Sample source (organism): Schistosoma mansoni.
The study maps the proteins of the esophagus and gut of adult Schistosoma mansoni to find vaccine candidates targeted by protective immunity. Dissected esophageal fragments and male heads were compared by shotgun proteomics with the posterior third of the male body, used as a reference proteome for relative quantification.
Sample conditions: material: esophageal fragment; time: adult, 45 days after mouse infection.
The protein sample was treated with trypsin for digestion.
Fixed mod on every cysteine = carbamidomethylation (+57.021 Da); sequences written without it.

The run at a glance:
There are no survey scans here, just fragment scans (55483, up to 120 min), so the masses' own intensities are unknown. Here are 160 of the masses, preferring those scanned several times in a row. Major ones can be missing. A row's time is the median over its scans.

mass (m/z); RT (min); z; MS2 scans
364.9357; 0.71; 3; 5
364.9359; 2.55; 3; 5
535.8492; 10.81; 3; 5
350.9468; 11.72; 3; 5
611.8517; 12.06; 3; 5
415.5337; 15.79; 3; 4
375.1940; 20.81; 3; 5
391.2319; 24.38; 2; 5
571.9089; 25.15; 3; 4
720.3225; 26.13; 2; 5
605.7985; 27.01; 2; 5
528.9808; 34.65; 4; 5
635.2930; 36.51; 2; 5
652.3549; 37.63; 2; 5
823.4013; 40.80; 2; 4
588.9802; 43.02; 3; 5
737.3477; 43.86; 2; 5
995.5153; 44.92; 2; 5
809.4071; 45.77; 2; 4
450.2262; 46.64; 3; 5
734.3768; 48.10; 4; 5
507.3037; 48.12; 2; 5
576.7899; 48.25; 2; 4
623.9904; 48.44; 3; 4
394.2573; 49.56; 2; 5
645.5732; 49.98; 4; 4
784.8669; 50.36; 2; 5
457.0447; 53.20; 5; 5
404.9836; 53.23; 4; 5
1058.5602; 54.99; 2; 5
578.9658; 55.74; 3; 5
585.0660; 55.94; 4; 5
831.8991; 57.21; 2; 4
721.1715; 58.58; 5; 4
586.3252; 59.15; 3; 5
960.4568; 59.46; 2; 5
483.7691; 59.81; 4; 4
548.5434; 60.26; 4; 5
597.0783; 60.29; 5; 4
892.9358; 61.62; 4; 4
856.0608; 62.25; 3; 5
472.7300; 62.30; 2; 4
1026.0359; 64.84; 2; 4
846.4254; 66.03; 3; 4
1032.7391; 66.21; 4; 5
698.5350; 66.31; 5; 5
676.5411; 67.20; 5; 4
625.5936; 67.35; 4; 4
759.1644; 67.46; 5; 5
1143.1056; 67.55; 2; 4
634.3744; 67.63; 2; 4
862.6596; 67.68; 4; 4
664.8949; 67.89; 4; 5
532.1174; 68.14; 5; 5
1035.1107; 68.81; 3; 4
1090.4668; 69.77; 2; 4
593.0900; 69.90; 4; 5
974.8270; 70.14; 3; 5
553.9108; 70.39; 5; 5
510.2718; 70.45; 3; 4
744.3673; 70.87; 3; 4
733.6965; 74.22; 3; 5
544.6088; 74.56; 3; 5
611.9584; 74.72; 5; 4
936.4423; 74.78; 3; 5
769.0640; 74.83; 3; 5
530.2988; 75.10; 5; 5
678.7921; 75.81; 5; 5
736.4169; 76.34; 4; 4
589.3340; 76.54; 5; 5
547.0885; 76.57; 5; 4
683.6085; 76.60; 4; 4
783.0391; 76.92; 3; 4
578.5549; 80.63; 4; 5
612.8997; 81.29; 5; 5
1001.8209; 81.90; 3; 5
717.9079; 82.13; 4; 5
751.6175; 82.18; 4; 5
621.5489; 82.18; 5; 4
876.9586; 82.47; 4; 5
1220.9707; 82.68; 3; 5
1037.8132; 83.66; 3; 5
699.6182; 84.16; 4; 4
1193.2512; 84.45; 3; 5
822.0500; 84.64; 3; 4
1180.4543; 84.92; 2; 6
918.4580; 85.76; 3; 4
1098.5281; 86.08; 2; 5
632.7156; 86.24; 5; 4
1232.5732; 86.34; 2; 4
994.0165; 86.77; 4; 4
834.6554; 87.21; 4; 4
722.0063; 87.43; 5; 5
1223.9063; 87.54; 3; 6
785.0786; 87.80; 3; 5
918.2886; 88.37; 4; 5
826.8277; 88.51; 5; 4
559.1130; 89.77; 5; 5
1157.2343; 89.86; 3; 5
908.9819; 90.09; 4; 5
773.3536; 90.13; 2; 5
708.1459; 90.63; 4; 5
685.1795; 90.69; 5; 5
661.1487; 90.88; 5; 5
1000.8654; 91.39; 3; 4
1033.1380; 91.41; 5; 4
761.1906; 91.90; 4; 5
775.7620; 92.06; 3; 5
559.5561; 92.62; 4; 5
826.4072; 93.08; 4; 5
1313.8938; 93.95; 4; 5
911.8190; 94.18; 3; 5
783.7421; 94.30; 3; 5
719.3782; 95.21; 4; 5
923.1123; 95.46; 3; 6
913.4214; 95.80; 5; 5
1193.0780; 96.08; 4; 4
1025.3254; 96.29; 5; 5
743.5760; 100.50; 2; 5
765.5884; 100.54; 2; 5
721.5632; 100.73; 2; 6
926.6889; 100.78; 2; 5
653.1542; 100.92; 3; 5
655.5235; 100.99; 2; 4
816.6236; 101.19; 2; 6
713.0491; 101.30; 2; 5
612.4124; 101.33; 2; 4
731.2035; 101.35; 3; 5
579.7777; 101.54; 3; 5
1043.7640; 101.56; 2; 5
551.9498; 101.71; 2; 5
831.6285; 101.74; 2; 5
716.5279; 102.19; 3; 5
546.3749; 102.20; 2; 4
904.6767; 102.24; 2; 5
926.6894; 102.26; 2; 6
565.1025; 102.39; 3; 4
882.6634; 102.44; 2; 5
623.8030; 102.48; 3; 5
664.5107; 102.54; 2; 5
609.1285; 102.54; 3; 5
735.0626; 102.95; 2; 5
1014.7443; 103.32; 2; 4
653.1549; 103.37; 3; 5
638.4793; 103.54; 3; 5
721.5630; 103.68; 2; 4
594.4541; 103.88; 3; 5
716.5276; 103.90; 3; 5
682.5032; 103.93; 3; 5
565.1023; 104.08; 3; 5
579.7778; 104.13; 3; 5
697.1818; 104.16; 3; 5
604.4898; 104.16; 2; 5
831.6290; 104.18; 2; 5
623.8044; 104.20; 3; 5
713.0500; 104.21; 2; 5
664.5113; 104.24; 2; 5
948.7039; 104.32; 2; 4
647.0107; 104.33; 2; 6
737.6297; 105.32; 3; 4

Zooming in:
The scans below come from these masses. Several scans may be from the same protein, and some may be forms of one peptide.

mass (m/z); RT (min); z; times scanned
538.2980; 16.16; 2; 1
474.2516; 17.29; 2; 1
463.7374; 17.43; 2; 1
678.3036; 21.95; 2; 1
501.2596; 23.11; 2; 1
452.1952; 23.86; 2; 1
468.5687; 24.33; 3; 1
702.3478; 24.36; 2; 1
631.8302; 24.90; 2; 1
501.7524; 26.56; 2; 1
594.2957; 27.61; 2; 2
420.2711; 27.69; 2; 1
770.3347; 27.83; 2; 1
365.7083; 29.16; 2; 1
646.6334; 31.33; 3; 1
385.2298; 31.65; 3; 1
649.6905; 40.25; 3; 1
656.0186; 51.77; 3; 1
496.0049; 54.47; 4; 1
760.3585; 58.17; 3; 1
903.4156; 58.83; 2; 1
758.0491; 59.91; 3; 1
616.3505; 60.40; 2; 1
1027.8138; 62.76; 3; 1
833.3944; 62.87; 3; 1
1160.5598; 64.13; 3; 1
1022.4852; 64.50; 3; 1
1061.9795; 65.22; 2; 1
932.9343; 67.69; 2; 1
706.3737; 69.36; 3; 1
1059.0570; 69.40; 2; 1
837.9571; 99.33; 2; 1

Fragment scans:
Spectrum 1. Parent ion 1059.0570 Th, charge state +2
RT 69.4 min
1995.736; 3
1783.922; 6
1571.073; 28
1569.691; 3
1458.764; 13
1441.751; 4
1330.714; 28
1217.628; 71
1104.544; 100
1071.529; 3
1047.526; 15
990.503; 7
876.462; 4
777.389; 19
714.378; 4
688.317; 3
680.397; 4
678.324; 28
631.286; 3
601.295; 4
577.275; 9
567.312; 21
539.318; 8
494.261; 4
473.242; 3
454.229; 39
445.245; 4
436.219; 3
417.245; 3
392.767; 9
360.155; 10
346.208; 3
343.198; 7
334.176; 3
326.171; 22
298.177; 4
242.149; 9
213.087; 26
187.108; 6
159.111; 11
Rank 1: SVFPDLQIIGGNVVTCAQAK
Assignment confidence: 0.99
Not ruled out: none in contention
Source protein: Inosine-5'-monophosphate dehydrogenase (G4V9I5)
Peak labels:
m/z 159.111: a2
m/z 187.108: b2
m/z 213.087: internal-PD
m/z 242.149: internal-LQ
m/z 326.171: internal-PDL
m/z 334.176: b3
m/z 346.208: y3
m/z 360.155: internal-FPD
m/z 417.245: y4
m/z 454.229: internal-PDLQ
m/z 473.242: internal-FPDL
m/z 567.312: internal-PDLQI
m/z 577.275: y5
m/z 678.324: y6
m/z 680.397: internal-PDLQII
m/z 777.389: y7
m/z 876.462: y8
m/z 990.503: y9
m/z 1047.526: y10
m/z 1104.544: y11
m/z 1217.628: y12
m/z 1330.714: y13
m/z 1441.751: y14-NH3
m/z 1458.764: y14
m/z 1783.922: y17

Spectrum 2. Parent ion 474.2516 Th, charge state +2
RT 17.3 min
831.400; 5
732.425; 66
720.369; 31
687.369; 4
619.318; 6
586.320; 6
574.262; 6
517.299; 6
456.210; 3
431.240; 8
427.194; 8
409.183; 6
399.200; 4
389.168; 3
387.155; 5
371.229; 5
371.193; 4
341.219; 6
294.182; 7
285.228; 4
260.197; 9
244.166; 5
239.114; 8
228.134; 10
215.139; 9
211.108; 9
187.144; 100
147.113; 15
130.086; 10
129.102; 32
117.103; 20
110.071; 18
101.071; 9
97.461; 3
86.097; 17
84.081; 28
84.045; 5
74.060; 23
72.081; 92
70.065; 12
Rank 1: VQTSTHFK
Assignment confidence: 0.99
Not ruled out: none in contention
Source protein: vesicle-fusing ATPase (G4VPD0)
Peak labels:
m/z 72.081: Imm-V
m/z 74.060: Imm-T
m/z 84.045: Imm-Q-NH3
m/z 84.081: Imm-K-NH3
m/z 101.071: Imm-Q
m/z 110.071: Imm-H
m/z 129.102: y1-H2O
m/z 130.086: y1-NH3
m/z 147.113: y1
m/z 211.108: b2-NH3
m/z 228.134: b2
m/z 294.182: y2
m/z 427.194: internal-TSTH
m/z 431.240: y3
m/z 619.318: y5
m/z 720.369: y6
m/z 831.400: y7-NH3

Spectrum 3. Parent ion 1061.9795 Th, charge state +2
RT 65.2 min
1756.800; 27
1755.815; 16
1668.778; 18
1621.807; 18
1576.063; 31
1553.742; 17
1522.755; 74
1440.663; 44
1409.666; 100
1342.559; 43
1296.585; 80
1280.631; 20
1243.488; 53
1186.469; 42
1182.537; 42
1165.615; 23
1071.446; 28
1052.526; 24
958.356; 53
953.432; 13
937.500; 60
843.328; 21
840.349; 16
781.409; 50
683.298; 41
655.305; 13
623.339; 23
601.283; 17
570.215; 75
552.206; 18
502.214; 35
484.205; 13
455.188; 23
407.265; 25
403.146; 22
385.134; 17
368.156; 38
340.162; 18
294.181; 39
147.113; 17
Rank 1: (ac)-STHSDLCDLDGVSASELFK
Assignment confidence: 0.99
Not ruled out: none in contention
Source protein: Inosine-5'-monophosphate dehydrogenase (G4V9I5)
Peak labels:
m/z 147.113: y1
m/z 294.181: y2
m/z 340.162: a3
m/z 368.156: b3
m/z 407.265: y3
m/z 455.188: b4
m/z 552.206: b5-H2O
m/z 570.215: b5
m/z 623.339: y5
m/z 655.305: a6
m/z 683.298: b6
m/z 781.409: y7
m/z 843.328: b7
m/z 937.500: y9
m/z 958.356: b8
m/z 1052.526: y10
m/z 1071.446: b9
m/z 1165.615: y11
m/z 1186.469: b10
m/z 1243.488: b11
m/z 1280.631: y12
m/z 1342.559: b12
m/z 1440.663: y13
m/z 1553.742: y14
m/z 1668.778: y15
m/z 1755.815: y16
Likely co-fragmented peptide: VDDTAVIINGTALMCNPYR (2+, m/z 1062.02): b5 502.214, b6 601.283, y6 840.349, y7 953.432, y10 1182.537, y11 1296.585, y12 1409.666, y13 1522.755, y14 1621.807

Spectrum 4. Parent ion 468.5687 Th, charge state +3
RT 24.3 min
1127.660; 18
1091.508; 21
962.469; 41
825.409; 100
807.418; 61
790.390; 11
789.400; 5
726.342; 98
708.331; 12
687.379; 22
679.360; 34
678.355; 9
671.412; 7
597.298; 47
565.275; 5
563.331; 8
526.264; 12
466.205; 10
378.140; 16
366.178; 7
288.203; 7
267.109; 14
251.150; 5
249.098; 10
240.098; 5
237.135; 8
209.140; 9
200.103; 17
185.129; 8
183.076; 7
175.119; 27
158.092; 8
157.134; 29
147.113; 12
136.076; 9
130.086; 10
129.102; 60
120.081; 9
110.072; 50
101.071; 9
Rank 1: IAQEHVEATSYR
Assignment confidence: 0.99
Not ruled out: none in contention
Source protein: Ubiquinone biosynthesis O-methyltransferase, mitochondrial (G4VGT4)
Peak labels:
m/z 101.071: Imm-Q
m/z 110.072: Imm-H
m/z 136.076: Imm-Y
m/z 157.134: a2
m/z 158.092: y1-NH3
m/z 175.119: y1
m/z 185.129: b2
m/z 200.103: internal-AQ
m/z 209.140: internal-HV-CO
m/z 237.135: internal-HV
m/z 249.098: internal-EH-H2O
m/z 267.109: internal-EH
m/z 366.178: internal-EHV
m/z 466.205: internal-AQEH
m/z 526.264: y4
m/z 597.298: y5
m/z 678.355: b6
m/z 708.331: y6-H2O
m/z 726.342: y6
m/z 825.409: y7
m/z 962.469: y8
m/z 1091.508: y9

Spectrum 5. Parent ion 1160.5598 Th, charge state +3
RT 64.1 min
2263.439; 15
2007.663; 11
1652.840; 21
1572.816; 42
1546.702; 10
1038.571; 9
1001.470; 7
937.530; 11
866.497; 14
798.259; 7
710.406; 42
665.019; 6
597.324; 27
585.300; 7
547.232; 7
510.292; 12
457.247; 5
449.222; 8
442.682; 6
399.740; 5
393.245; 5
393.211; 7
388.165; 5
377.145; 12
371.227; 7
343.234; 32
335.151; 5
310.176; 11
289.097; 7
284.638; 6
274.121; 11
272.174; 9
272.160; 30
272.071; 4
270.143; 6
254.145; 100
Rank 1: VTAVQCIDSDGLCIASHGTVNDQTAGVLSSIYK
Assignment confidence: 0.90
Not ruled out: none in contention
Source protein: Late endosomal/lysosomal adaptor and MAPK and MTOR activator 5 (A0A3Q0KVC2)
Peak labels:
m/z 254.145: b3-H2O
m/z 272.160: b3
m/z 274.121: internal-CI
m/z 289.097: internal-QC
m/z 310.176: y2
m/z 343.234: a4
m/z 371.227: b4
m/z 388.165: internal-VQC
m/z 510.292: y4
m/z 597.324: y5
m/z 710.406: y6
m/z 866.497: y8
m/z 937.530: y9
m/z 1038.571: y10
m/z 1546.702: y29-NH3(2+)
m/z 1652.840: y16

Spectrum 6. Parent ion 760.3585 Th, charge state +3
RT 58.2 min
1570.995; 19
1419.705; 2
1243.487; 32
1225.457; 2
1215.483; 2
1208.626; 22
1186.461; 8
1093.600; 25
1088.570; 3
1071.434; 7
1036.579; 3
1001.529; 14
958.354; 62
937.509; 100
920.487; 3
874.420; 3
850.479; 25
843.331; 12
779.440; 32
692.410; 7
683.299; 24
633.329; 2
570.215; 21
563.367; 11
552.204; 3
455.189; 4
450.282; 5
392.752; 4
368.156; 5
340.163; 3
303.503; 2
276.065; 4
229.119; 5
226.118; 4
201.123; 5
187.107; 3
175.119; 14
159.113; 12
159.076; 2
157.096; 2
Compared with scan 3, this peptide measures about 156.11 Da heavier. The peaks in common include that scan's b4, b5, b6, b7, b8, b9, b10 and b11. Shifted by that mass: that scan's y2 to 450.282 (y3 here), y3 to 563.367 (y4 here), y5 to 779.440 (y6 here), y7 to 937.509 (y8 here), y9 to 1093.600 (y10 here).
Rank 1: (ac)-STHSDLCDLDGVSASELFKR
Assignment confidence: 0.99
Not ruled out: none in contention
Source protein: Inosine-5'-monophosphate dehydrogenase (G4V9I5)
Peak labels:
m/z 157.096: internal-GV
m/z 159.076: internal-SA
m/z 159.113: internal-VS-CO
m/z 175.119: y1
m/z 187.107: internal-VS
m/z 201.123: internal-DL-CO
m/z 229.119: internal-DL
m/z 276.065: internal-CD
m/z 340.163: a3
m/z 368.156: b3
m/z 450.282: y3
m/z 455.189: b4
m/z 552.204: b5-H2O
m/z 563.367: y4
m/z 570.215: b5
m/z 683.299: b6
m/z 692.410: y5
m/z 779.440: y6
m/z 843.331: b7
m/z 850.479: y7
m/z 920.487: y8-NH3
m/z 937.509: y8
m/z 958.354: b8
m/z 1036.579: y9
m/z 1071.434: b9
m/z 1093.600: y10
m/z 1186.461: b10
m/z 1208.626: y11
m/z 1243.487: b11
m/z 1419.705: y13-NH3

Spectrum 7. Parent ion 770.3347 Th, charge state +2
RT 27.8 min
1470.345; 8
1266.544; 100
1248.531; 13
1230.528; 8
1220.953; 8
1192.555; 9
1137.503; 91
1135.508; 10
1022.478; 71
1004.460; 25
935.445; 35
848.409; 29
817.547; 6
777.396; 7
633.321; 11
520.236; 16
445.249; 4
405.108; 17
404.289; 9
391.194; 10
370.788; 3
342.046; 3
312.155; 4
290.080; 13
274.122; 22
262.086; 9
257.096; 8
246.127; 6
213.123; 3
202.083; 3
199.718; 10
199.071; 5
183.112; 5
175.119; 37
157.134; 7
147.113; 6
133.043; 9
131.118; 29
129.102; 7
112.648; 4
Rank 1: ICEDSSSQLETDR
Assignment confidence: 0.99
Not ruled out: none in contention
Source protein: Transportin-1 (A0A3Q0KNN3)
Peak labels:
m/z 133.043: Imm-C(cam)
m/z 175.119: y1
m/z 246.127: a2
m/z 262.086: internal-CE-CO
m/z 274.122: b2
m/z 290.080: internal-CE
m/z 391.194: y3
m/z 405.108: internal-CED
m/z 520.236: y4
m/z 633.321: y5
m/z 848.409: y7
m/z 935.445: y8
m/z 1004.460: y9-H2O
m/z 1022.478: y9
m/z 1137.503: y10
m/z 1248.531: y11-H2O
m/z 1266.544: y11

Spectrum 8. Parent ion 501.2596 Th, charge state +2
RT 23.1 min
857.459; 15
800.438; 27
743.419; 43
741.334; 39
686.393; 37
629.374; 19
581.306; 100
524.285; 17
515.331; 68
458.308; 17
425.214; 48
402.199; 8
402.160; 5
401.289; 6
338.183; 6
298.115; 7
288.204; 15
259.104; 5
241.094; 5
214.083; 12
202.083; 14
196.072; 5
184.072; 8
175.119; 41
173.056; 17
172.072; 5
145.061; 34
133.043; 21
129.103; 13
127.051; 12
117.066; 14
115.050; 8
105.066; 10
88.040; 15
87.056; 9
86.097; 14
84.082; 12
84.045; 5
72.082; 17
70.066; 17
Rank 1: SGGGGGNGGLIR
Assignment confidence: 0.99
Not ruled out: none in contention
Source protein: Uncharacterized protein (A0A3Q0KQX7)
Peak labels:
m/z 86.097: Imm-L/I
m/z 87.056: Imm-N
m/z 115.050: internal-GG
m/z 117.066: a2
m/z 127.051: b2-H2O
m/z 145.061: b2
m/z 172.072: internal-GN
m/z 175.119: y1
m/z 184.072: b3-H2O
m/z 202.083: b3
m/z 241.094: b4-H2O
m/z 259.104: b4
m/z 288.204: y2
m/z 298.115: b5-H2O
m/z 401.289: y3
m/z 458.308: y4
m/z 515.331: y5
m/z 629.374: y6
m/z 686.393: y7
m/z 743.419: y8
m/z 800.438: y9
m/z 857.459: y10
Likely co-fragmented peptide: DGSCGVSYR (2+, m/z 500.71): b2 173.056, y2 338.183, y3 425.214, y4 524.285, y5 581.306, y6 741.334

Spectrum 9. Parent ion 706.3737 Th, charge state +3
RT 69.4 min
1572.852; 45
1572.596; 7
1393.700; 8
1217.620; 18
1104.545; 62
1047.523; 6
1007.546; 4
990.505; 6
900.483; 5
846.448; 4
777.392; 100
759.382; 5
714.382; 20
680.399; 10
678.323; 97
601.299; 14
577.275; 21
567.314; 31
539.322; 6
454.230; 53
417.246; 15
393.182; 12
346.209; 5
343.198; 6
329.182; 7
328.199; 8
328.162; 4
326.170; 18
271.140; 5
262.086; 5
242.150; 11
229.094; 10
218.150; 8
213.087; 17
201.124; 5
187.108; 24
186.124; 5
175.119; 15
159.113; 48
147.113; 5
The same neutral mass as scan 1, in a different charge state and at about the same time. The peaks in common include scan 1's y4, y5, y6, y7, y9, y10, y11 and y12.
Rank 1: SVFPDLQIIGGNVVTCAQAK
Assignment confidence: 0.99
Not ruled out: none in contention
Source protein: Inosine-5'-monophosphate dehydrogenase (G4V9I5)
Peak labels:
m/z 147.113: y1
m/z 159.113: a2
m/z 187.108: b2
m/z 201.124: y2-NH3
m/z 213.087: internal-PD
m/z 218.150: y2
m/z 229.094: internal-GGN
m/z 242.150: internal-LQ
m/z 262.086: internal-TC
m/z 271.140: internal-GNV
m/z 326.170: internal-PDL
m/z 328.162: internal-GGNV
m/z 328.199: y3-H2O
m/z 329.182: y3-NH3
m/z 346.209: y3
m/z 417.246: y4
m/z 454.230: internal-PDLQ
m/z 567.314: internal-PDLQI
m/z 577.275: y5
m/z 678.323: y6
m/z 680.399: internal-PDLQII
m/z 759.382: y7-H2O
m/z 777.392: y7
m/z 900.483: b8
m/z 990.505: y9
m/z 1047.523: y10
m/z 1104.545: y11
m/z 1217.620: y12

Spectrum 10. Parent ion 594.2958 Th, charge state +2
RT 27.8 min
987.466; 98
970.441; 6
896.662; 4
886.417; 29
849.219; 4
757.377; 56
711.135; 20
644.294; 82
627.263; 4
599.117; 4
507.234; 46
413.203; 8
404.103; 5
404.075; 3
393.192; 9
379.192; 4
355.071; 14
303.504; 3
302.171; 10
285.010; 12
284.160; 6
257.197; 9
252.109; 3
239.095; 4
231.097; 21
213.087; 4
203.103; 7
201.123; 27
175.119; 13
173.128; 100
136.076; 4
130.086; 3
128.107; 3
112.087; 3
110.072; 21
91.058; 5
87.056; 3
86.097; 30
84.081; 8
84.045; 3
Rank 1: SITELHNMSR
Assignment confidence: 0.99
Not ruled out: none in contention
Source protein: Inosine-5'-monophosphate dehydrogenase (G4V9I5)
Peak labels:
m/z 84.045: Imm-E-H2O
m/z 86.097: Imm-L/I
m/z 87.056: Imm-N
m/z 110.072: Imm-H
m/z 112.087: Imm-R-NH3
m/z 173.128: a2
m/z 175.119: y1
m/z 201.123: b2
m/z 203.103: internal-TE-CO
m/z 213.087: internal-TE-H2O
m/z 231.097: internal-TE
m/z 252.109: internal-HN
m/z 284.160: b3-H2O
m/z 302.171: b3
m/z 379.192: y6(2+)
m/z 393.192: y3
m/z 413.203: b4-H2O
m/z 507.234: y4
m/z 627.263: y5-NH3
m/z 644.294: y5
m/z 757.377: y6
m/z 886.417: y7
m/z 970.441: y8-NH3
m/z 987.466: y8

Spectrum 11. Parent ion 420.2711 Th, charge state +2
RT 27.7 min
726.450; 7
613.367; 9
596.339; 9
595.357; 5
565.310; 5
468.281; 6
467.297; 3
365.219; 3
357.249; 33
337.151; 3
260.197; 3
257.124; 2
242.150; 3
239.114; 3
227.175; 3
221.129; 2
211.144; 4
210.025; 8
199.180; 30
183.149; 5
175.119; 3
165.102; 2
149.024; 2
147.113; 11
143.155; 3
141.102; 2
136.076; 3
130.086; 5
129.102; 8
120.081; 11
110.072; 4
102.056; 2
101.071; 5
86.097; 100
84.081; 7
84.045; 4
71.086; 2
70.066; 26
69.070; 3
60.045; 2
Rank 1: IIQQPLK
Assignment confidence: 0.99
Not ruled out: none in contention
Source protein: Zf-CHCC domain-containing protein (A0A3Q0KDC8)
Peak labels:
m/z 70.066: Imm-P
m/z 84.045: Imm-Q-NH3
m/z 84.081: Imm-K-NH3
m/z 86.097: Imm-L/I
m/z 101.071: Imm-Q
m/z 129.102: y1-H2O
m/z 130.086: y1-NH3
m/z 147.113: y1
m/z 183.149: internal-PL-CO
m/z 199.180: a2
m/z 211.144: internal-PL
m/z 227.175: b2
m/z 242.150: internal-IQ
m/z 257.124: internal-QQ
m/z 260.197: y2
m/z 357.249: y3
m/z 467.297: y4-H2O
m/z 468.281: y4-NH3
m/z 596.339: y5-NH3
m/z 613.367: y5
m/z 726.450: y6

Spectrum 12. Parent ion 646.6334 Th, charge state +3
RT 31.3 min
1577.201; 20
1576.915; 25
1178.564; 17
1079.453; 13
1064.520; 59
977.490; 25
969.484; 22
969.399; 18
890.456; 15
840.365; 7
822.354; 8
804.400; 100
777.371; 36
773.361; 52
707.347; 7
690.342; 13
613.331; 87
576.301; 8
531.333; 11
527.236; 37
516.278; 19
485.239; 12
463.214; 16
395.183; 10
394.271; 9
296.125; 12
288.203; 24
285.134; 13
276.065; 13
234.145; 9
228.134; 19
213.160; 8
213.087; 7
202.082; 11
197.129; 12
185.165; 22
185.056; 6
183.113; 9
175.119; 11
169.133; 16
Rank 1: HFQNPDTEPVCPPGSQK
Assignment confidence: 0.90
Not ruled out: none in contention
Source protein: Collagen IV NC1 domain-containing protein (A0A5K4F2I7)
Peak labels:
m/z 285.134: b2
m/z 395.183: b3-H2O
m/z 516.278: y5
m/z 527.236: b4
m/z 613.331: y6
m/z 773.361: y7
m/z 822.354: b7-H2O
m/z 840.365: b7
m/z 969.399: b8
m/z 969.484: y9

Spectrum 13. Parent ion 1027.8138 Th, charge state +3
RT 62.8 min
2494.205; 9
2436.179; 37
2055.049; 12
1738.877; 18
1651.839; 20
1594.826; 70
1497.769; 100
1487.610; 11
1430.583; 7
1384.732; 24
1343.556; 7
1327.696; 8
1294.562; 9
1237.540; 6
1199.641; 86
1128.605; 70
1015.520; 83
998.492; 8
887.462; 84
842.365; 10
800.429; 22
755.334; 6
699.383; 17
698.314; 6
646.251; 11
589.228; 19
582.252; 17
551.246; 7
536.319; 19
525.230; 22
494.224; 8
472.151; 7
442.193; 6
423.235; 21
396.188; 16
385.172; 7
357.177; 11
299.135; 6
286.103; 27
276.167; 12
Rank 1: GM(ox)P(ox)GDVGPP(ox)GPEGFSGPP(ox)GQALQSTYLFTR
Assignment confidence: 0.60
Not ruled out: none of these, 0.40
Source protein: Collagen IV NC1 domain-containing protein (A0A5K4F2I7), if the peptide is right
Peak labels:
m/z 276.167: y2
m/z 286.103: internal-P(ox)GD
m/z 299.135: internal-P(ox)GQ
m/z 385.172: internal-P(ox)GDV
m/z 396.188: internal-PP(ox)GQ
m/z 423.235: y3
m/z 442.193: internal-P(ox)GDVG
m/z 472.151: b5-H2O
m/z 494.224: internal-PP(ox)GPE
m/z 525.230: b6-CH4SO
m/z 536.319: y4
m/z 551.246: internal-PP(ox)GPEG
m/z 582.252: b7-CH4SO
m/z 589.228: b6
m/z 646.251: b7
m/z 699.383: y5
m/z 800.429: y6
m/z 887.462: y7
m/z 998.492: y8-NH3
m/z 1015.520: y8
m/z 1128.605: y9
m/z 1199.641: y10
m/z 1327.696: y11
m/z 1343.556: b14
m/z 1384.732: y12
m/z 1430.583: b15
m/z 1487.610: b16
m/z 1497.769: y13
m/z 1594.826: y14
m/z 1651.839: y15
m/z 1738.877: y16
m/z 2436.179: y23

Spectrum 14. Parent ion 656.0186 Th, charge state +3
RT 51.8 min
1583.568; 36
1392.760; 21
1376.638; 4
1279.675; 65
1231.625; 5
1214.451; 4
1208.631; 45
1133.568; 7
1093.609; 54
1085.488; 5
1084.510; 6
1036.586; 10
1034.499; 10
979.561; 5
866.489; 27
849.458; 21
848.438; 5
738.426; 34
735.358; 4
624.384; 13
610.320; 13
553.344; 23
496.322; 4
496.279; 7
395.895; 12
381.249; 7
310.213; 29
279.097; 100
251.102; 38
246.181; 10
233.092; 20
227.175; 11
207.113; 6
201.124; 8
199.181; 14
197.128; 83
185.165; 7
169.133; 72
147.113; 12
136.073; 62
Rank 1: YDVPVIADGGIQNAGHIVK
Assignment confidence: 0.99
Not ruled out: none in contention
Source protein: Inosine-5'-monophosphate dehydrogenase (G4V9I5)
Peak labels:
m/z 136.073: Imm-Y
m/z 147.113: y1
m/z 169.133: internal-VP-CO
m/z 197.128: internal-VP
m/z 246.181: y2
m/z 251.102: a2
m/z 279.097: b2
m/z 310.213: internal-PVI
m/z 381.249: internal-PVIA
m/z 496.279: internal-PVIAD
m/z 496.322: y4
m/z 553.344: y5
m/z 624.384: y6
m/z 738.426: y7
m/z 849.458: y8-NH3
m/z 866.489: y8
m/z 979.561: y9
m/z 1036.586: y10
m/z 1093.609: y11
m/z 1208.631: y12
m/z 1279.675: y13
m/z 1392.760: y14

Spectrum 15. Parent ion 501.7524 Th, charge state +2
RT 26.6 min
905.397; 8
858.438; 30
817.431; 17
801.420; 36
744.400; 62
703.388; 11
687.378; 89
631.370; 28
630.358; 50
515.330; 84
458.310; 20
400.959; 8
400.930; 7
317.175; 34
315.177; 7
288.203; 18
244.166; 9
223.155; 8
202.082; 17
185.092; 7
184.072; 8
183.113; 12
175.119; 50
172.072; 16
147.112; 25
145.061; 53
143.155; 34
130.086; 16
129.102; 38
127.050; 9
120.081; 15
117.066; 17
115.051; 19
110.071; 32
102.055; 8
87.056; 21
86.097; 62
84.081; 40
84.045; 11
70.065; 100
Compared with scan 8, the neutral mass is about 0.99 Da heavier. Recurring here: scan 8's b2, b3, y1, y2, y4 and y5. Moved by the same mass: that scan's y6 to 630.358, y7 to 687.378, y8 to 744.400, y9 to 801.420, y10 to 858.438.
Rank 1: SGGGGGN(deam)GGLIR
Assignment confidence: 0.99
Not ruled out: none in contention
Source protein: Uncharacterized protein (A0A3Q0KQX7)
Peak labels:
m/z 86.097: Imm-L/I
m/z 87.056: internal-GG-CO
m/z 115.051: internal-GG
m/z 117.066: a2
m/z 127.050: b2-H2O
m/z 145.061: b2
m/z 172.072: internal-GGG
m/z 175.119: y1
m/z 184.072: b3-H2O
m/z 202.082: b3
m/z 288.203: y2
m/z 458.310: y4
m/z 515.330: y5
m/z 630.358: y6
m/z 687.378: y7
m/z 744.400: y8
m/z 801.420: y9
m/z 858.438: y10

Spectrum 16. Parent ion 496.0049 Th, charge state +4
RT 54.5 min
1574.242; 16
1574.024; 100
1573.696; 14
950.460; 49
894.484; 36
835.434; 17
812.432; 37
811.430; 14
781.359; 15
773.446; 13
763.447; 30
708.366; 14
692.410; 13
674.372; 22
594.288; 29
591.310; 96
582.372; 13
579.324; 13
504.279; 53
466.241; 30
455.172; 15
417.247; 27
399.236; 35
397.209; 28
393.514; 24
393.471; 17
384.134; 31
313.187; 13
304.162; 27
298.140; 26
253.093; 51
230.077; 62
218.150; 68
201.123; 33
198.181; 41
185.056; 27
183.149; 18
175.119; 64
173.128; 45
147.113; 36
Rank 1: LREPPVAMHDMLSSLER
Assignment confidence: 0.99
Not ruled out: none in contention
Source protein: vesicle-fusing ATPase (G4VPD0)
Peak labels:
m/z 175.119: y1
m/z 304.162: y2
m/z 384.134: internal-MHD
m/z 399.236: b3
m/z 417.247: y3
m/z 455.172: internal-AMHD
m/z 504.279: y4
m/z 591.310: y5
m/z 692.410: b6
m/z 763.447: b7
m/z 835.434: y7
m/z 894.484: b8
m/z 950.460: y8

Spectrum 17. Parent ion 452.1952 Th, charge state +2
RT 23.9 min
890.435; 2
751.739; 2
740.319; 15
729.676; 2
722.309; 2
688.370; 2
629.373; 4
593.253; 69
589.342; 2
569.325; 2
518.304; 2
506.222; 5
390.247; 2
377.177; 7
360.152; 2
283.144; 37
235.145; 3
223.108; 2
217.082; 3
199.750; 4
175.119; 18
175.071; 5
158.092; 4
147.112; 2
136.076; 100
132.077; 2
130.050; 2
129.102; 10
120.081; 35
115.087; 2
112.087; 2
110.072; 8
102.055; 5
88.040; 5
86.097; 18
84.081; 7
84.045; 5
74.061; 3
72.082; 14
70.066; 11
Rank 1: YFSESDR
Assignment confidence: 0.99
Not ruled out: none in contention
Source protein: Inosine-5'-monophosphate dehydrogenase (G4V9I5)
Peak labels:
m/z 84.045: Imm-E-H2O
m/z 88.040: Imm-D
m/z 102.055: Imm-E
m/z 112.087: Imm-R-NH3
m/z 120.081: Imm-F
m/z 136.076: Imm-Y
m/z 158.092: y1-NH3
m/z 175.119: y1
m/z 217.082: internal-SE
m/z 283.144: a2
m/z 360.152: y3-NH3
m/z 377.177: y3
m/z 506.222: y4
m/z 593.253: y5
m/z 722.309: y6-H2O
m/z 740.319: y6

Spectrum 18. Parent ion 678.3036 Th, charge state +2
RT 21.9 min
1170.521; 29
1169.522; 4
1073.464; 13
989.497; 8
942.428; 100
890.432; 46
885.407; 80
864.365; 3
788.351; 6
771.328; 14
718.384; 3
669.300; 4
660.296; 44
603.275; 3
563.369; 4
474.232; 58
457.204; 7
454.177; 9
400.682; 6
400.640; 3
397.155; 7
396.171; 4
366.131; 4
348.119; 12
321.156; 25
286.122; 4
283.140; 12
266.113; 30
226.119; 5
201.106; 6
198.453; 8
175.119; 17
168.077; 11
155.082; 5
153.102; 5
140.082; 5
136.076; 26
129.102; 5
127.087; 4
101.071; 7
Rank 1: QGPMGPQGEP(ox)GER
Assignment confidence: 0.70
Not ruled out: none of these, 0.30
Source protein: Collagen IV NC1 domain-containing protein (A0A5K4F2I7), if the peptide is right
Peak labels:
m/z 101.071: a1
m/z 127.087: internal-GP-CO
m/z 155.082: internal-GP
m/z 168.077: b2-H2O
m/z 175.119: y1
m/z 226.119: internal-PQ
m/z 266.113: b3-NH3
m/z 283.140: b3
m/z 286.122: internal-GPM
m/z 396.171: b4-H2O
m/z 397.155: b4-NH3
m/z 454.177: b5-NH3
m/z 457.204: y4-NH3
m/z 474.232: y4
m/z 603.275: y5
m/z 660.296: y6
m/z 669.300: prec-H2O(2+)
m/z 771.328: y7-NH3
m/z 788.351: y7
m/z 864.365: b9-H2O
m/z 885.407: y8
m/z 942.428: y9
m/z 1073.464: y10
m/z 1170.521: y11

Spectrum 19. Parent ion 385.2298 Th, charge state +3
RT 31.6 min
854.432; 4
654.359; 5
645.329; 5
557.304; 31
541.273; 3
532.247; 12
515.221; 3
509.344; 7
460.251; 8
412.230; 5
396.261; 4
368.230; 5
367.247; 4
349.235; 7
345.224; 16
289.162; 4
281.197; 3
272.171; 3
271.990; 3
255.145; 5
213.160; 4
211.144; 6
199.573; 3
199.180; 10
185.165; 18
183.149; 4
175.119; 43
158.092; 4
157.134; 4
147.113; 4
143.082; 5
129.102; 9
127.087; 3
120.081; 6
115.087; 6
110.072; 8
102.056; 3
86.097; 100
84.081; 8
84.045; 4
Rank 1: GKLPIINENR
Assignment confidence: 0.99
Not ruled out: none in contention
Source protein: Inosine-5'-monophosphate dehydrogenase (G4V9I5)
Peak labels:
m/z 84.045: Imm-E-H2O
m/z 84.081: Imm-K-NH3
m/z 86.097: Imm-L/I
m/z 102.056: Imm-E
m/z 158.092: y1-NH3
m/z 175.119: y1
m/z 183.149: internal-LP-CO
m/z 211.144: internal-LP
m/z 281.197: b3-H2O
m/z 289.162: y2
m/z 396.261: b4
m/z 509.344: b5
m/z 515.221: y4-NH3
m/z 532.247: y4
m/z 645.329: y5
Likely co-fragmented peptide: LLAAELEHQK (3+, m/z 384.55): y1 147.113, y3 412.230, y4 541.273, y5 654.359, y7 854.432

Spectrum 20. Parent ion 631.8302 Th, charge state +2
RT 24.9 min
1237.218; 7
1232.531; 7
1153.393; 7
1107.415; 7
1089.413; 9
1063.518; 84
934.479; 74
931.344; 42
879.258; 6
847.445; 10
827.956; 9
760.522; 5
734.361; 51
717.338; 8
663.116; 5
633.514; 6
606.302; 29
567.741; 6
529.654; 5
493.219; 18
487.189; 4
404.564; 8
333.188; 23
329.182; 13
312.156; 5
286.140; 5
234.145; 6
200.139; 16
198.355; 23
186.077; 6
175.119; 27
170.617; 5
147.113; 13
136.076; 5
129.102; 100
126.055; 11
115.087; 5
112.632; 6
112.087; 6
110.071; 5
Rank 1: AKESIQLSCAR
Assignment confidence: 0.99
Not ruled out: none in contention
Source protein: vesicle-fusing ATPase (G4VPD0)
Peak labels:
m/z 112.087: Imm-R-NH3
m/z 175.119: y1
m/z 200.139: b2
m/z 312.156: b3-NH3
m/z 329.182: b3
m/z 493.219: y4
m/z 606.302: y5
m/z 717.338: y6-NH3
m/z 734.361: y6
m/z 847.445: y7
m/z 934.479: y8
m/z 1063.518: y9

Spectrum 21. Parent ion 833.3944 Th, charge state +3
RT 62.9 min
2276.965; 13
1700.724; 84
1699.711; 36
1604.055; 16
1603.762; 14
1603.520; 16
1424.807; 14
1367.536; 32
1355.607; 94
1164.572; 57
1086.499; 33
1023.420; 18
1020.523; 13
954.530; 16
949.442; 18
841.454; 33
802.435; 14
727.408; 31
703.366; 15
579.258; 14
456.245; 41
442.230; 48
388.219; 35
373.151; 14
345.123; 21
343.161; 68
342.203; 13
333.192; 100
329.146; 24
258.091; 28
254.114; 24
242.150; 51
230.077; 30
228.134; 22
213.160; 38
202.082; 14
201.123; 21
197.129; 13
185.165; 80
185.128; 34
Rank 1: IVNDLLMPCSPGDHGAIEMDWK
Assignment confidence: 0.90
Not ruled out: none in contention
Source protein: vesicle-fusing ATPase (G4VPD0)
Peak labels:
m/z 185.165: a2
m/z 213.160: b2
m/z 242.150: internal-GAI
m/z 329.146: internal-VND
m/z 333.192: y2
m/z 342.203: internal-DLL
m/z 343.161: internal-NDL
m/z 345.123: internal-PCS
m/z 442.230: b4
m/z 456.245: internal-NDLL
m/z 579.258: y4
m/z 949.442: y8
m/z 1086.499: y9
m/z 1355.607: y12
m/z 1699.711: y15

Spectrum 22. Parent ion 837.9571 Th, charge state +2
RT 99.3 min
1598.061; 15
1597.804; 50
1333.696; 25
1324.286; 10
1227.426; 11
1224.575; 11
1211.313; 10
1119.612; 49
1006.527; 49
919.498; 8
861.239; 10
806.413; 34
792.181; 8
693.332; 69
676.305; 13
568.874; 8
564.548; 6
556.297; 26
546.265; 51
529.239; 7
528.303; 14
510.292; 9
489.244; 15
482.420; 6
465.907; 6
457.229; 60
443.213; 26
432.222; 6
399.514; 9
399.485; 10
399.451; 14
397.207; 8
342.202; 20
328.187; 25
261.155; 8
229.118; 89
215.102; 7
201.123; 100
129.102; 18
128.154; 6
Rank 1: DIIDVLSLLFGGNGNK
Assignment confidence: 0.99
Not ruled out: none in contention
Source protein: Uncharacterized protein (A0A3Q0KQX7)
Peak labels:
m/z 129.102: y1-H2O
m/z 201.123: a2
m/z 215.102: internal-DV
m/z 229.118: b2
m/z 261.155: y2
m/z 328.187: internal-IDV
m/z 342.202: b3
m/z 432.222: y4
m/z 457.229: b4
m/z 489.244: y5
m/z 528.303: a5
m/z 529.239: y6-NH3
m/z 546.265: y6
m/z 556.297: b5
m/z 676.305: y7-NH3
m/z 693.332: y7
m/z 806.413: y8
m/z 919.498: y9
m/z 1006.527: y10
m/z 1119.612: y11
m/z 1333.696: y13

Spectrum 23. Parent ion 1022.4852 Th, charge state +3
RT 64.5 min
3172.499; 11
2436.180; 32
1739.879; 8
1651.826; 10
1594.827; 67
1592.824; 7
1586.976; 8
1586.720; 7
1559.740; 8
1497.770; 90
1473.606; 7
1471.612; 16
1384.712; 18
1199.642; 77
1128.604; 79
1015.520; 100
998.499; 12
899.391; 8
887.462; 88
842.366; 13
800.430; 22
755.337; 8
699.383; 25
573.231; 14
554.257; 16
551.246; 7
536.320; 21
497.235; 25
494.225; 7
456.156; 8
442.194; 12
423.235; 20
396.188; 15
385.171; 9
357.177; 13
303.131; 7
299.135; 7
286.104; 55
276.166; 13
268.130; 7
Rank 1: GMP(ox)GDVGPP(ox)GPEGFSGPP(ox)GQALQSTYLFTR
Assignment confidence: 0.55
Not ruled out: GM(ox)PGDVGPP(ox)GPEGFSGPP(ox)GQALQSTYLFTR, 0.10; none of these, 0.35
The fragments leave the site open.
Source protein: Collagen IV NC1 domain-containing protein (A0A5K4F2I7), if the peptide is right
Peak labels (top candidate):
m/z 268.130: internal-GPP(ox)
m/z 276.166: y2
m/z 286.104: internal-P(ox)GD
m/z 299.135: internal-P(ox)GQ
m/z 385.171: internal-P(ox)GDV
m/z 396.188: internal-PP(ox)GQ
m/z 423.235: y3
m/z 442.194: internal-P(ox)GDVG
m/z 456.156: b5-H2O
m/z 494.225: internal-PP(ox)GPE
m/z 536.320: y4
m/z 551.246: internal-PP(ox)GPEG
m/z 573.231: b6
m/z 699.383: y5
m/z 800.430: y6
m/z 887.462: y7
m/z 998.499: y8-NH3
m/z 1015.520: y8
m/z 1128.604: y9
m/z 1199.642: y10
m/z 1384.712: y12
m/z 1471.612: b16
m/z 1497.770: y13
m/z 1594.827: y14
m/z 2436.180: y23

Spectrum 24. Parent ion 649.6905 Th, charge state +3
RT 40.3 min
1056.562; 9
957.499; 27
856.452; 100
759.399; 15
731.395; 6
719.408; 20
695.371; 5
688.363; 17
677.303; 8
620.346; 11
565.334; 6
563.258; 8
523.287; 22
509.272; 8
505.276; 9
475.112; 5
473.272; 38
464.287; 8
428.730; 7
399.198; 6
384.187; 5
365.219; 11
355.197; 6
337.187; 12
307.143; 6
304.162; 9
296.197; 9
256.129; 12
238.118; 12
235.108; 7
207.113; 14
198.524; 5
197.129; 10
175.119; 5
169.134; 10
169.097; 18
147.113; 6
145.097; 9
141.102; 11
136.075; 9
Rank 1: none found

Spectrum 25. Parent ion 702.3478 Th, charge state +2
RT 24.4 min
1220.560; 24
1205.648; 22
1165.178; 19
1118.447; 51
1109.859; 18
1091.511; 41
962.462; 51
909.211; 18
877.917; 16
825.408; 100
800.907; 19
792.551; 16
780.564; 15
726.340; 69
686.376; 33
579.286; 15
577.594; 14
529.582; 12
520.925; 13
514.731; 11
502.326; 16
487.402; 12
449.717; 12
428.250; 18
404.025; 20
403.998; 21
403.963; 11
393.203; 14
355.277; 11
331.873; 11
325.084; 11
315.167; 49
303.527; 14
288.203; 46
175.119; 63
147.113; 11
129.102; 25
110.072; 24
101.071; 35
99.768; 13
The same neutral mass as scan 4, in a different charge state and at about the same time. Recurring here: scan 4's y1, y6, y7, y8 and y9.
Rank 1: IAQEHVEATSYR
Assignment confidence: 0.90
Not ruled out: none in contention
Source protein: Ubiquinone biosynthesis O-methyltransferase, mitochondrial (G4VGT4)
Peak labels:
m/z 101.071: Imm-Q
m/z 110.072: Imm-H
m/z 175.119: y1
m/z 579.286: b5
m/z 726.340: y6
m/z 825.408: y7
m/z 962.462: y8
m/z 1091.511: y9

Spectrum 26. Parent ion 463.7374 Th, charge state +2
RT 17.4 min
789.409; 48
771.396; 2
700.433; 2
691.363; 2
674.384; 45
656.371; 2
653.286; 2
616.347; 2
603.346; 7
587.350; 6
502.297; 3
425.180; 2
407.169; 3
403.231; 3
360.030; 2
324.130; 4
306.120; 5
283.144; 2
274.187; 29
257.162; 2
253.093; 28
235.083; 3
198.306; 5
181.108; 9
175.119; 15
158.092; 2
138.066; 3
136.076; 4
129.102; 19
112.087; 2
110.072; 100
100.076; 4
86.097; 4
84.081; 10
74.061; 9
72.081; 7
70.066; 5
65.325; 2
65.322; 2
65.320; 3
Rank 1: HDATVEVR
Assignment confidence: 0.99
Not ruled out: none in contention
Source protein: Zf-CHCC domain-containing protein (A0A3Q0KDC8)
Peak labels:
m/z 72.081: Imm-V
m/z 74.061: Imm-T
m/z 110.072: Imm-H
m/z 112.087: Imm-R-NH3
m/z 158.092: y1-NH3
m/z 175.119: y1
m/z 235.083: b2-H2O
m/z 253.093: b2
m/z 257.162: y2-NH3
m/z 274.187: y2
m/z 306.120: b3-H2O
m/z 324.130: b3
m/z 403.231: y3
m/z 407.169: b4-H2O
m/z 425.180: b4
m/z 502.297: y4
m/z 603.346: y5
m/z 653.286: b6
m/z 656.371: y6-H2O
m/z 674.384: y6
m/z 771.396: y7-H2O
m/z 789.409: y7

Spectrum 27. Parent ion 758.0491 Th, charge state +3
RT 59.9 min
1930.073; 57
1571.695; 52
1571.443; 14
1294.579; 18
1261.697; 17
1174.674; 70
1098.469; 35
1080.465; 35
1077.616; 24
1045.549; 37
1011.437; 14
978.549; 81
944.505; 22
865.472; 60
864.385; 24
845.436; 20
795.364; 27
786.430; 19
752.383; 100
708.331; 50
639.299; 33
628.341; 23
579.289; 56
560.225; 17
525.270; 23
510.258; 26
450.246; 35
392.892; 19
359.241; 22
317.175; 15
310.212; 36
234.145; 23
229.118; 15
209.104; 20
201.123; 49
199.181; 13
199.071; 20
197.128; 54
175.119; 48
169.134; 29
Rank 1: HAAGIEESSESPVLIIEFESK
Assignment confidence: 0.99
Not ruled out: none in contention
Source protein: Late endosomal/lysosomal adaptor and MAPK and MTOR activator 5 (A0A3Q0KVC2)
Peak labels:
m/z 169.134: internal-PV-CO
m/z 197.128: internal-PV
m/z 209.104: b2
m/z 234.145: y2
m/z 310.212: internal-PVL
m/z 450.246: b5
m/z 510.258: y4
m/z 579.289: b6
m/z 639.299: y5
m/z 708.331: b7
m/z 752.383: y6
m/z 795.364: b8
m/z 864.385: b9-H2O
m/z 865.472: y7
m/z 978.549: y8
m/z 1011.437: b10
m/z 1077.616: y9
m/z 1080.465: b11-H2O
m/z 1098.469: b11
m/z 1174.674: y10
m/z 1261.697: y11
Likely co-fragmented peptide: LTQPLRPPNPLTVEEIDALR (3+, m/z 758.09): y1 175.119, y3 359.241, y7 845.436, y8 944.505, y9 1045.549, y17 1930.073

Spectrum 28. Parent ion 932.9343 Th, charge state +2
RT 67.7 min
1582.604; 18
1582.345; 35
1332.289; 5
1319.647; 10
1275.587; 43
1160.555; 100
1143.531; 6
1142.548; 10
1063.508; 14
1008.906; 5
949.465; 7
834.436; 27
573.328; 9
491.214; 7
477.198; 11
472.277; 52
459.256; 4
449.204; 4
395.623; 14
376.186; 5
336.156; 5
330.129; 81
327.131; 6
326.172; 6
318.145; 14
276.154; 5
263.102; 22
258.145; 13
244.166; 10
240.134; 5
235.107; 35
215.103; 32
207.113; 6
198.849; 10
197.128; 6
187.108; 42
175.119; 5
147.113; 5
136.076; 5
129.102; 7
Rank 1: DVDFLDPNDFNTPVEK
Assignment confidence: 0.99
Not ruled out: none in contention
Source protein: Inosine-5'-monophosphate dehydrogenase (G4V9I5)
Peak labels:
m/z 129.102: y1-H2O
m/z 147.113: y1
m/z 187.108: a2
m/z 197.128: internal-PV
m/z 215.103: b2
m/z 235.107: internal-DF-CO
m/z 258.145: y2-H2O
m/z 263.102: internal-DF
m/z 276.154: y2
m/z 326.172: internal-LDP
m/z 327.131: internal-DPN
m/z 330.129: b3
m/z 376.186: internal-DFL
m/z 449.204: a4
m/z 472.277: y4
m/z 477.198: b4
m/z 491.214: internal-DFLD
m/z 573.328: y5
m/z 834.436: y7
m/z 949.465: y8
m/z 1063.508: y9
m/z 1142.548: y10-H2O
m/z 1143.531: y10-NH3
m/z 1160.555: y10
m/z 1275.587: y11

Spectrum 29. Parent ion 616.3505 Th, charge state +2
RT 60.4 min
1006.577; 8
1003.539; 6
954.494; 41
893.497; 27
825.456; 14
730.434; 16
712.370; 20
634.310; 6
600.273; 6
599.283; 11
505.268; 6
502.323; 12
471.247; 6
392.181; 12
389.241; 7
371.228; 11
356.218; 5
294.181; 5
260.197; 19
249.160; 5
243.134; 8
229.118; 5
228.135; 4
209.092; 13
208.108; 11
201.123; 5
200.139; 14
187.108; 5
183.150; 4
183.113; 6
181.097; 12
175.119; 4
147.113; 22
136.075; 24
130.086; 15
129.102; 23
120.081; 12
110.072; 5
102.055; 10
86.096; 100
Rank 1: QPIYDIIEIK
Assignment confidence: 0.99
Not ruled out: none in contention
Source protein: Inosine-5'-monophosphate dehydrogenase (G4V9I5)
Peak labels:
m/z 86.096: Imm-L/I
m/z 102.055: Imm-E
m/z 129.102: y1-H2O
m/z 130.086: y1-NH3
m/z 136.075: Imm-Y
m/z 147.113: y1
m/z 201.123: internal-DI-CO
m/z 208.108: b2-H2O
m/z 209.092: b2-NH3
m/z 229.118: internal-DI
m/z 243.134: internal-IE
m/z 260.197: y2
m/z 356.218: internal-IIE
m/z 371.228: y3-H2O
m/z 389.241: y3
m/z 392.181: internal-IYD
m/z 471.247: internal-DIIE
m/z 502.323: y4
m/z 505.268: internal-IYDI
m/z 599.283: b5-H2O
m/z 712.370: b6-H2O
m/z 730.434: y6
m/z 825.456: b7-H2O
m/z 893.497: y7
m/z 954.494: b8-H2O
m/z 1006.577: y8

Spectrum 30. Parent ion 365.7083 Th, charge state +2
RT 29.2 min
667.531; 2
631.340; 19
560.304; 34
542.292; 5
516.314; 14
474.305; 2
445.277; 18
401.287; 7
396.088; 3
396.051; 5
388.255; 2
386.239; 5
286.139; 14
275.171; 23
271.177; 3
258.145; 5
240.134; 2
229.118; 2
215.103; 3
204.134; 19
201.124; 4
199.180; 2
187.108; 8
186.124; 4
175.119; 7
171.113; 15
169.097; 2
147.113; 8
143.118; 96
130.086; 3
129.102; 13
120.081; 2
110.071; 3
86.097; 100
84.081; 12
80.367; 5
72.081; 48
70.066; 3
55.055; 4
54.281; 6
Rank 1: GLDGLAGK
Assignment confidence: 0.99
Not ruled out: none in contention
Source protein: Collagen IV NC1 domain-containing protein (A0A5K4F2I7)
Peak labels:
m/z 84.081: Imm-K-NH3
m/z 86.097: Imm-L/I
m/z 129.102: y1-H2O
m/z 130.086: y1-NH3
m/z 143.118: a2
m/z 147.113: y1
m/z 171.113: b2
m/z 186.124: y2-H2O
m/z 187.108: y2-NH3
m/z 201.124: internal-LD-CO
m/z 204.134: y2
m/z 229.118: internal-LD
m/z 258.145: a3
m/z 275.171: y3
m/z 286.139: b3
m/z 388.255: y4
m/z 445.277: y5
m/z 542.292: y6-H2O
m/z 560.304: y6

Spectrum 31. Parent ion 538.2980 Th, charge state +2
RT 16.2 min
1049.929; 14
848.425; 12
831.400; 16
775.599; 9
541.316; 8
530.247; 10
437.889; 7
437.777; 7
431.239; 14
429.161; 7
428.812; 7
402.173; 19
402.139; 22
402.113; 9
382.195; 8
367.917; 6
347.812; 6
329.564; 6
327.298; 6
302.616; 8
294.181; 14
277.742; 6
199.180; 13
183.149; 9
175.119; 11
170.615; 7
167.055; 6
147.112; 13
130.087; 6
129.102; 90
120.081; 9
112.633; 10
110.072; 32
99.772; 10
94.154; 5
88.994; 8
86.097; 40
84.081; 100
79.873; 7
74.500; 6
Against scan 2, the neutral mass is about 128.09 Da heavier. Recurring here: that scan's y1, y2 and y3.
Rank 1: KVQTSTHFK
Assignment confidence: 0.99
Not ruled out: none in contention
Source protein: vesicle-fusing ATPase (G4VPD0)
Peak labels:
m/z 84.081: Imm-K-NH3
m/z 110.072: Imm-H
m/z 120.081: Imm-F
m/z 129.102: y1-H2O
m/z 130.087: y1-NH3
m/z 147.112: y1
m/z 294.181: y2
m/z 431.239: y3
m/z 831.400: y7-NH3
m/z 848.425: y7

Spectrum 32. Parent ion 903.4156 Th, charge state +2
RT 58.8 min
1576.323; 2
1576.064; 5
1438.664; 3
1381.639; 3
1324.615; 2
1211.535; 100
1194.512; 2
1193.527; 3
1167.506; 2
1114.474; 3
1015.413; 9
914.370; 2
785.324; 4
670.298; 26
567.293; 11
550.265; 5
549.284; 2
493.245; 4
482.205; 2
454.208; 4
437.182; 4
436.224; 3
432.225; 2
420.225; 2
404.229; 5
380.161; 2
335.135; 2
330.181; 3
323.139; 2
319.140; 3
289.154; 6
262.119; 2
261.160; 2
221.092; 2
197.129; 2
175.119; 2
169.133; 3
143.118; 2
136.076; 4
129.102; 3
Rank 1: YGFGGIPVTEDGYMGSR
Assignment confidence: 0.99
Not ruled out: none in contention
Source protein: Inosine-5'-monophosphate dehydrogenase (G4V9I5)
Peak labels:
m/z 136.076: Imm-Y
m/z 169.133: internal-PV-CO
m/z 175.119: y1
m/z 197.129: internal-PV
m/z 221.092: b2
m/z 262.119: internal-GFG
m/z 319.140: internal-GFGG
m/z 454.208: a5
m/z 482.205: b5
m/z 670.298: y6
m/z 785.324: y7
m/z 914.370: y8
m/z 1015.413: y9
m/z 1114.474: y10
m/z 1194.512: y11-NH3
m/z 1211.535: y11
m/z 1324.615: y12
m/z 1381.639: y13
m/z 1438.664: y14

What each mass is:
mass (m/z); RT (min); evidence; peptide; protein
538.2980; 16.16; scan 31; KVQTSTHFK; vesicle-fusing ATPase (G4VPD0)
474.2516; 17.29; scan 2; VQTSTHFK; vesicle-fusing ATPase (G4VPD0)
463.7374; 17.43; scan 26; HDATVEVR; Zf-CHCC domain-containing protein (A0A3Q0KDC8)
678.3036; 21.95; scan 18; QGPMGPQGEP(ox)GER (uncertain); Collagen IV NC1 domain-containing protein (A0A5K4F2I7), if the peptide is right
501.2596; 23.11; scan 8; SGGGGGNGGLIR; Uncharacterized protein (A0A3Q0KQX7)
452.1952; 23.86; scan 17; YFSESDR; Inosine-5'-monophosphate dehydrogenase (G4V9I5)
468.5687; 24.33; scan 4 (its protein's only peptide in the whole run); IAQEHVEATSYR; Ubiquinone biosynthesis O-methyltransferase, mitochondrial (G4VGT4) (rests on one peptide)
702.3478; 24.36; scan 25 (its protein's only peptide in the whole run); IAQEHVEATSYR; Ubiquinone biosynthesis O-methyltransferase, mitochondrial (G4VGT4) (rests on one peptide)
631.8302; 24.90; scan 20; AKESIQLSCAR; vesicle-fusing ATPase (G4VPD0)
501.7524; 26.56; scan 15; SGGGGGN(deam)GGLIR; Uncharacterized protein (A0A3Q0KQX7)
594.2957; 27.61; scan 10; SITELHNMSR; Inosine-5'-monophosphate dehydrogenase (G4V9I5)
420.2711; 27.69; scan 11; IIQQPLK; Zf-CHCC domain-containing protein (A0A3Q0KDC8)
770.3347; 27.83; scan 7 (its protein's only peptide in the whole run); ICEDSSSQLETDR; Transportin-1 (A0A3Q0KNN3) (rests on one peptide)
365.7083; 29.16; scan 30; GLDGLAGK; Collagen IV NC1 domain-containing protein (A0A5K4F2I7)
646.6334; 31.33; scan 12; HFQNPDTEPVCPPGSQK; Collagen IV NC1 domain-containing protein (A0A5K4F2I7)
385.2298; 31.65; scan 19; GKLPIINENR; Inosine-5'-monophosphate dehydrogenase (G4V9I5)
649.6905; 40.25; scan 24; unknown; -
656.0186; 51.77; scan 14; YDVPVIADGGIQNAGHIVK; Inosine-5'-monophosphate dehydrogenase (G4V9I5)
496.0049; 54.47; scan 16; LREPPVAMHDMLSSLER; vesicle-fusing ATPase (G4VPD0)
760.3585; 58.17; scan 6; (ac)-STHSDLCDLDGVSASELFKR; Inosine-5'-monophosphate dehydrogenase (G4V9I5)
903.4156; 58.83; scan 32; YGFGGIPVTEDGYMGSR; Inosine-5'-monophosphate dehydrogenase (G4V9I5)
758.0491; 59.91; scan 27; HAAGIEESSESPVLIIEFESK; Late endosomal/lysosomal adaptor and MAPK and MTOR activator 5 (A0A3Q0KVC2)
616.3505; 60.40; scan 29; QPIYDIIEIK; Inosine-5'-monophosphate dehydrogenase (G4V9I5)
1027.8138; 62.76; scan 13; GM(ox)P(ox)GDVGPP(ox)GPEGFSGPP(ox)GQALQSTYLFTR (uncertain); Collagen IV NC1 domain-containing protein (A0A5K4F2I7), if the peptide is right
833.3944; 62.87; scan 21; IVNDLLMPCSPGDHGAIEMDWK; vesicle-fusing ATPase (G4VPD0)
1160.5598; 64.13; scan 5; VTAVQCIDSDGLCIASHGTVNDQTAGVLSSIYK; Late endosomal/lysosomal adaptor and MAPK and MTOR activator 5 (A0A3Q0KVC2)
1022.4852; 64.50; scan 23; GMP(ox)GDVGPP(ox)GPEGFSGPP(ox)GQALQSTYLFTR (uncertain); Collagen IV NC1 domain-containing protein (A0A5K4F2I7), if the peptide is right
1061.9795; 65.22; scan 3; (ac)-STHSDLCDLDGVSASELFK; Inosine-5'-monophosphate dehydrogenase (G4V9I5)
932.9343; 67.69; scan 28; DVDFLDPNDFNTPVEK; Inosine-5'-monophosphate dehydrogenase (G4V9I5)
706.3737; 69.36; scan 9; SVFPDLQIIGGNVVTCAQAK; Inosine-5'-monophosphate dehydrogenase (G4V9I5)
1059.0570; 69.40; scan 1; SVFPDLQIIGGNVVTCAQAK; Inosine-5'-monophosphate dehydrogenase (G4V9I5)
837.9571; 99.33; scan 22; DIIDVLSLLFGGNGNK; Uncharacterized protein (A0A3Q0KQX7)

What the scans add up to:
- Scans 1, 3, 6, 9, 10, 14, 17, 19, 28, 29 and 32: 10 peptides of Inosine-5'-monophosphate dehydrogenase (G4V9I5). These scans cover residues 2-21, 120-129, 132-148, 157-172, 202-211, 287-306, 352-370, 425-431 and 470-479 of its 509 residues.
- Scans 2, 16, 20, 21 and 31: 5 peptides of vesicle-fusing ATPase (G4VPD0). These scans cover residues 49-59, 343-351, 364-385 and 392-408 of its 433 residues.
- Scans 5 and 27: 2 peptides of Late endosomal/lysosomal adaptor and MAPK and MTOR activator 5 (A0A3Q0KVC2). These scans cover residues 18-71 of its 89 residues.
- Scans 8, 15 and 22: 2 peptides of Uncharacterized protein (A0A3Q0KQX7). These scans cover residues 23-38 and 98-109 of its 114 residues.
- Scans 11 and 26: 2 peptides of Zf-CHCC domain-containing protein (A0A3Q0KDC8). These scans cover residues 30-37 and 81-87 of its 87 residues.
- Scans 12 and 30: 2 peptides of Collagen IV NC1 domain-containing protein (A0A5K4F2I7). These scans cover residues 531-538 and 1561-1577 of its 1791 residues. Scans 13, 18 and 23 may belong here too.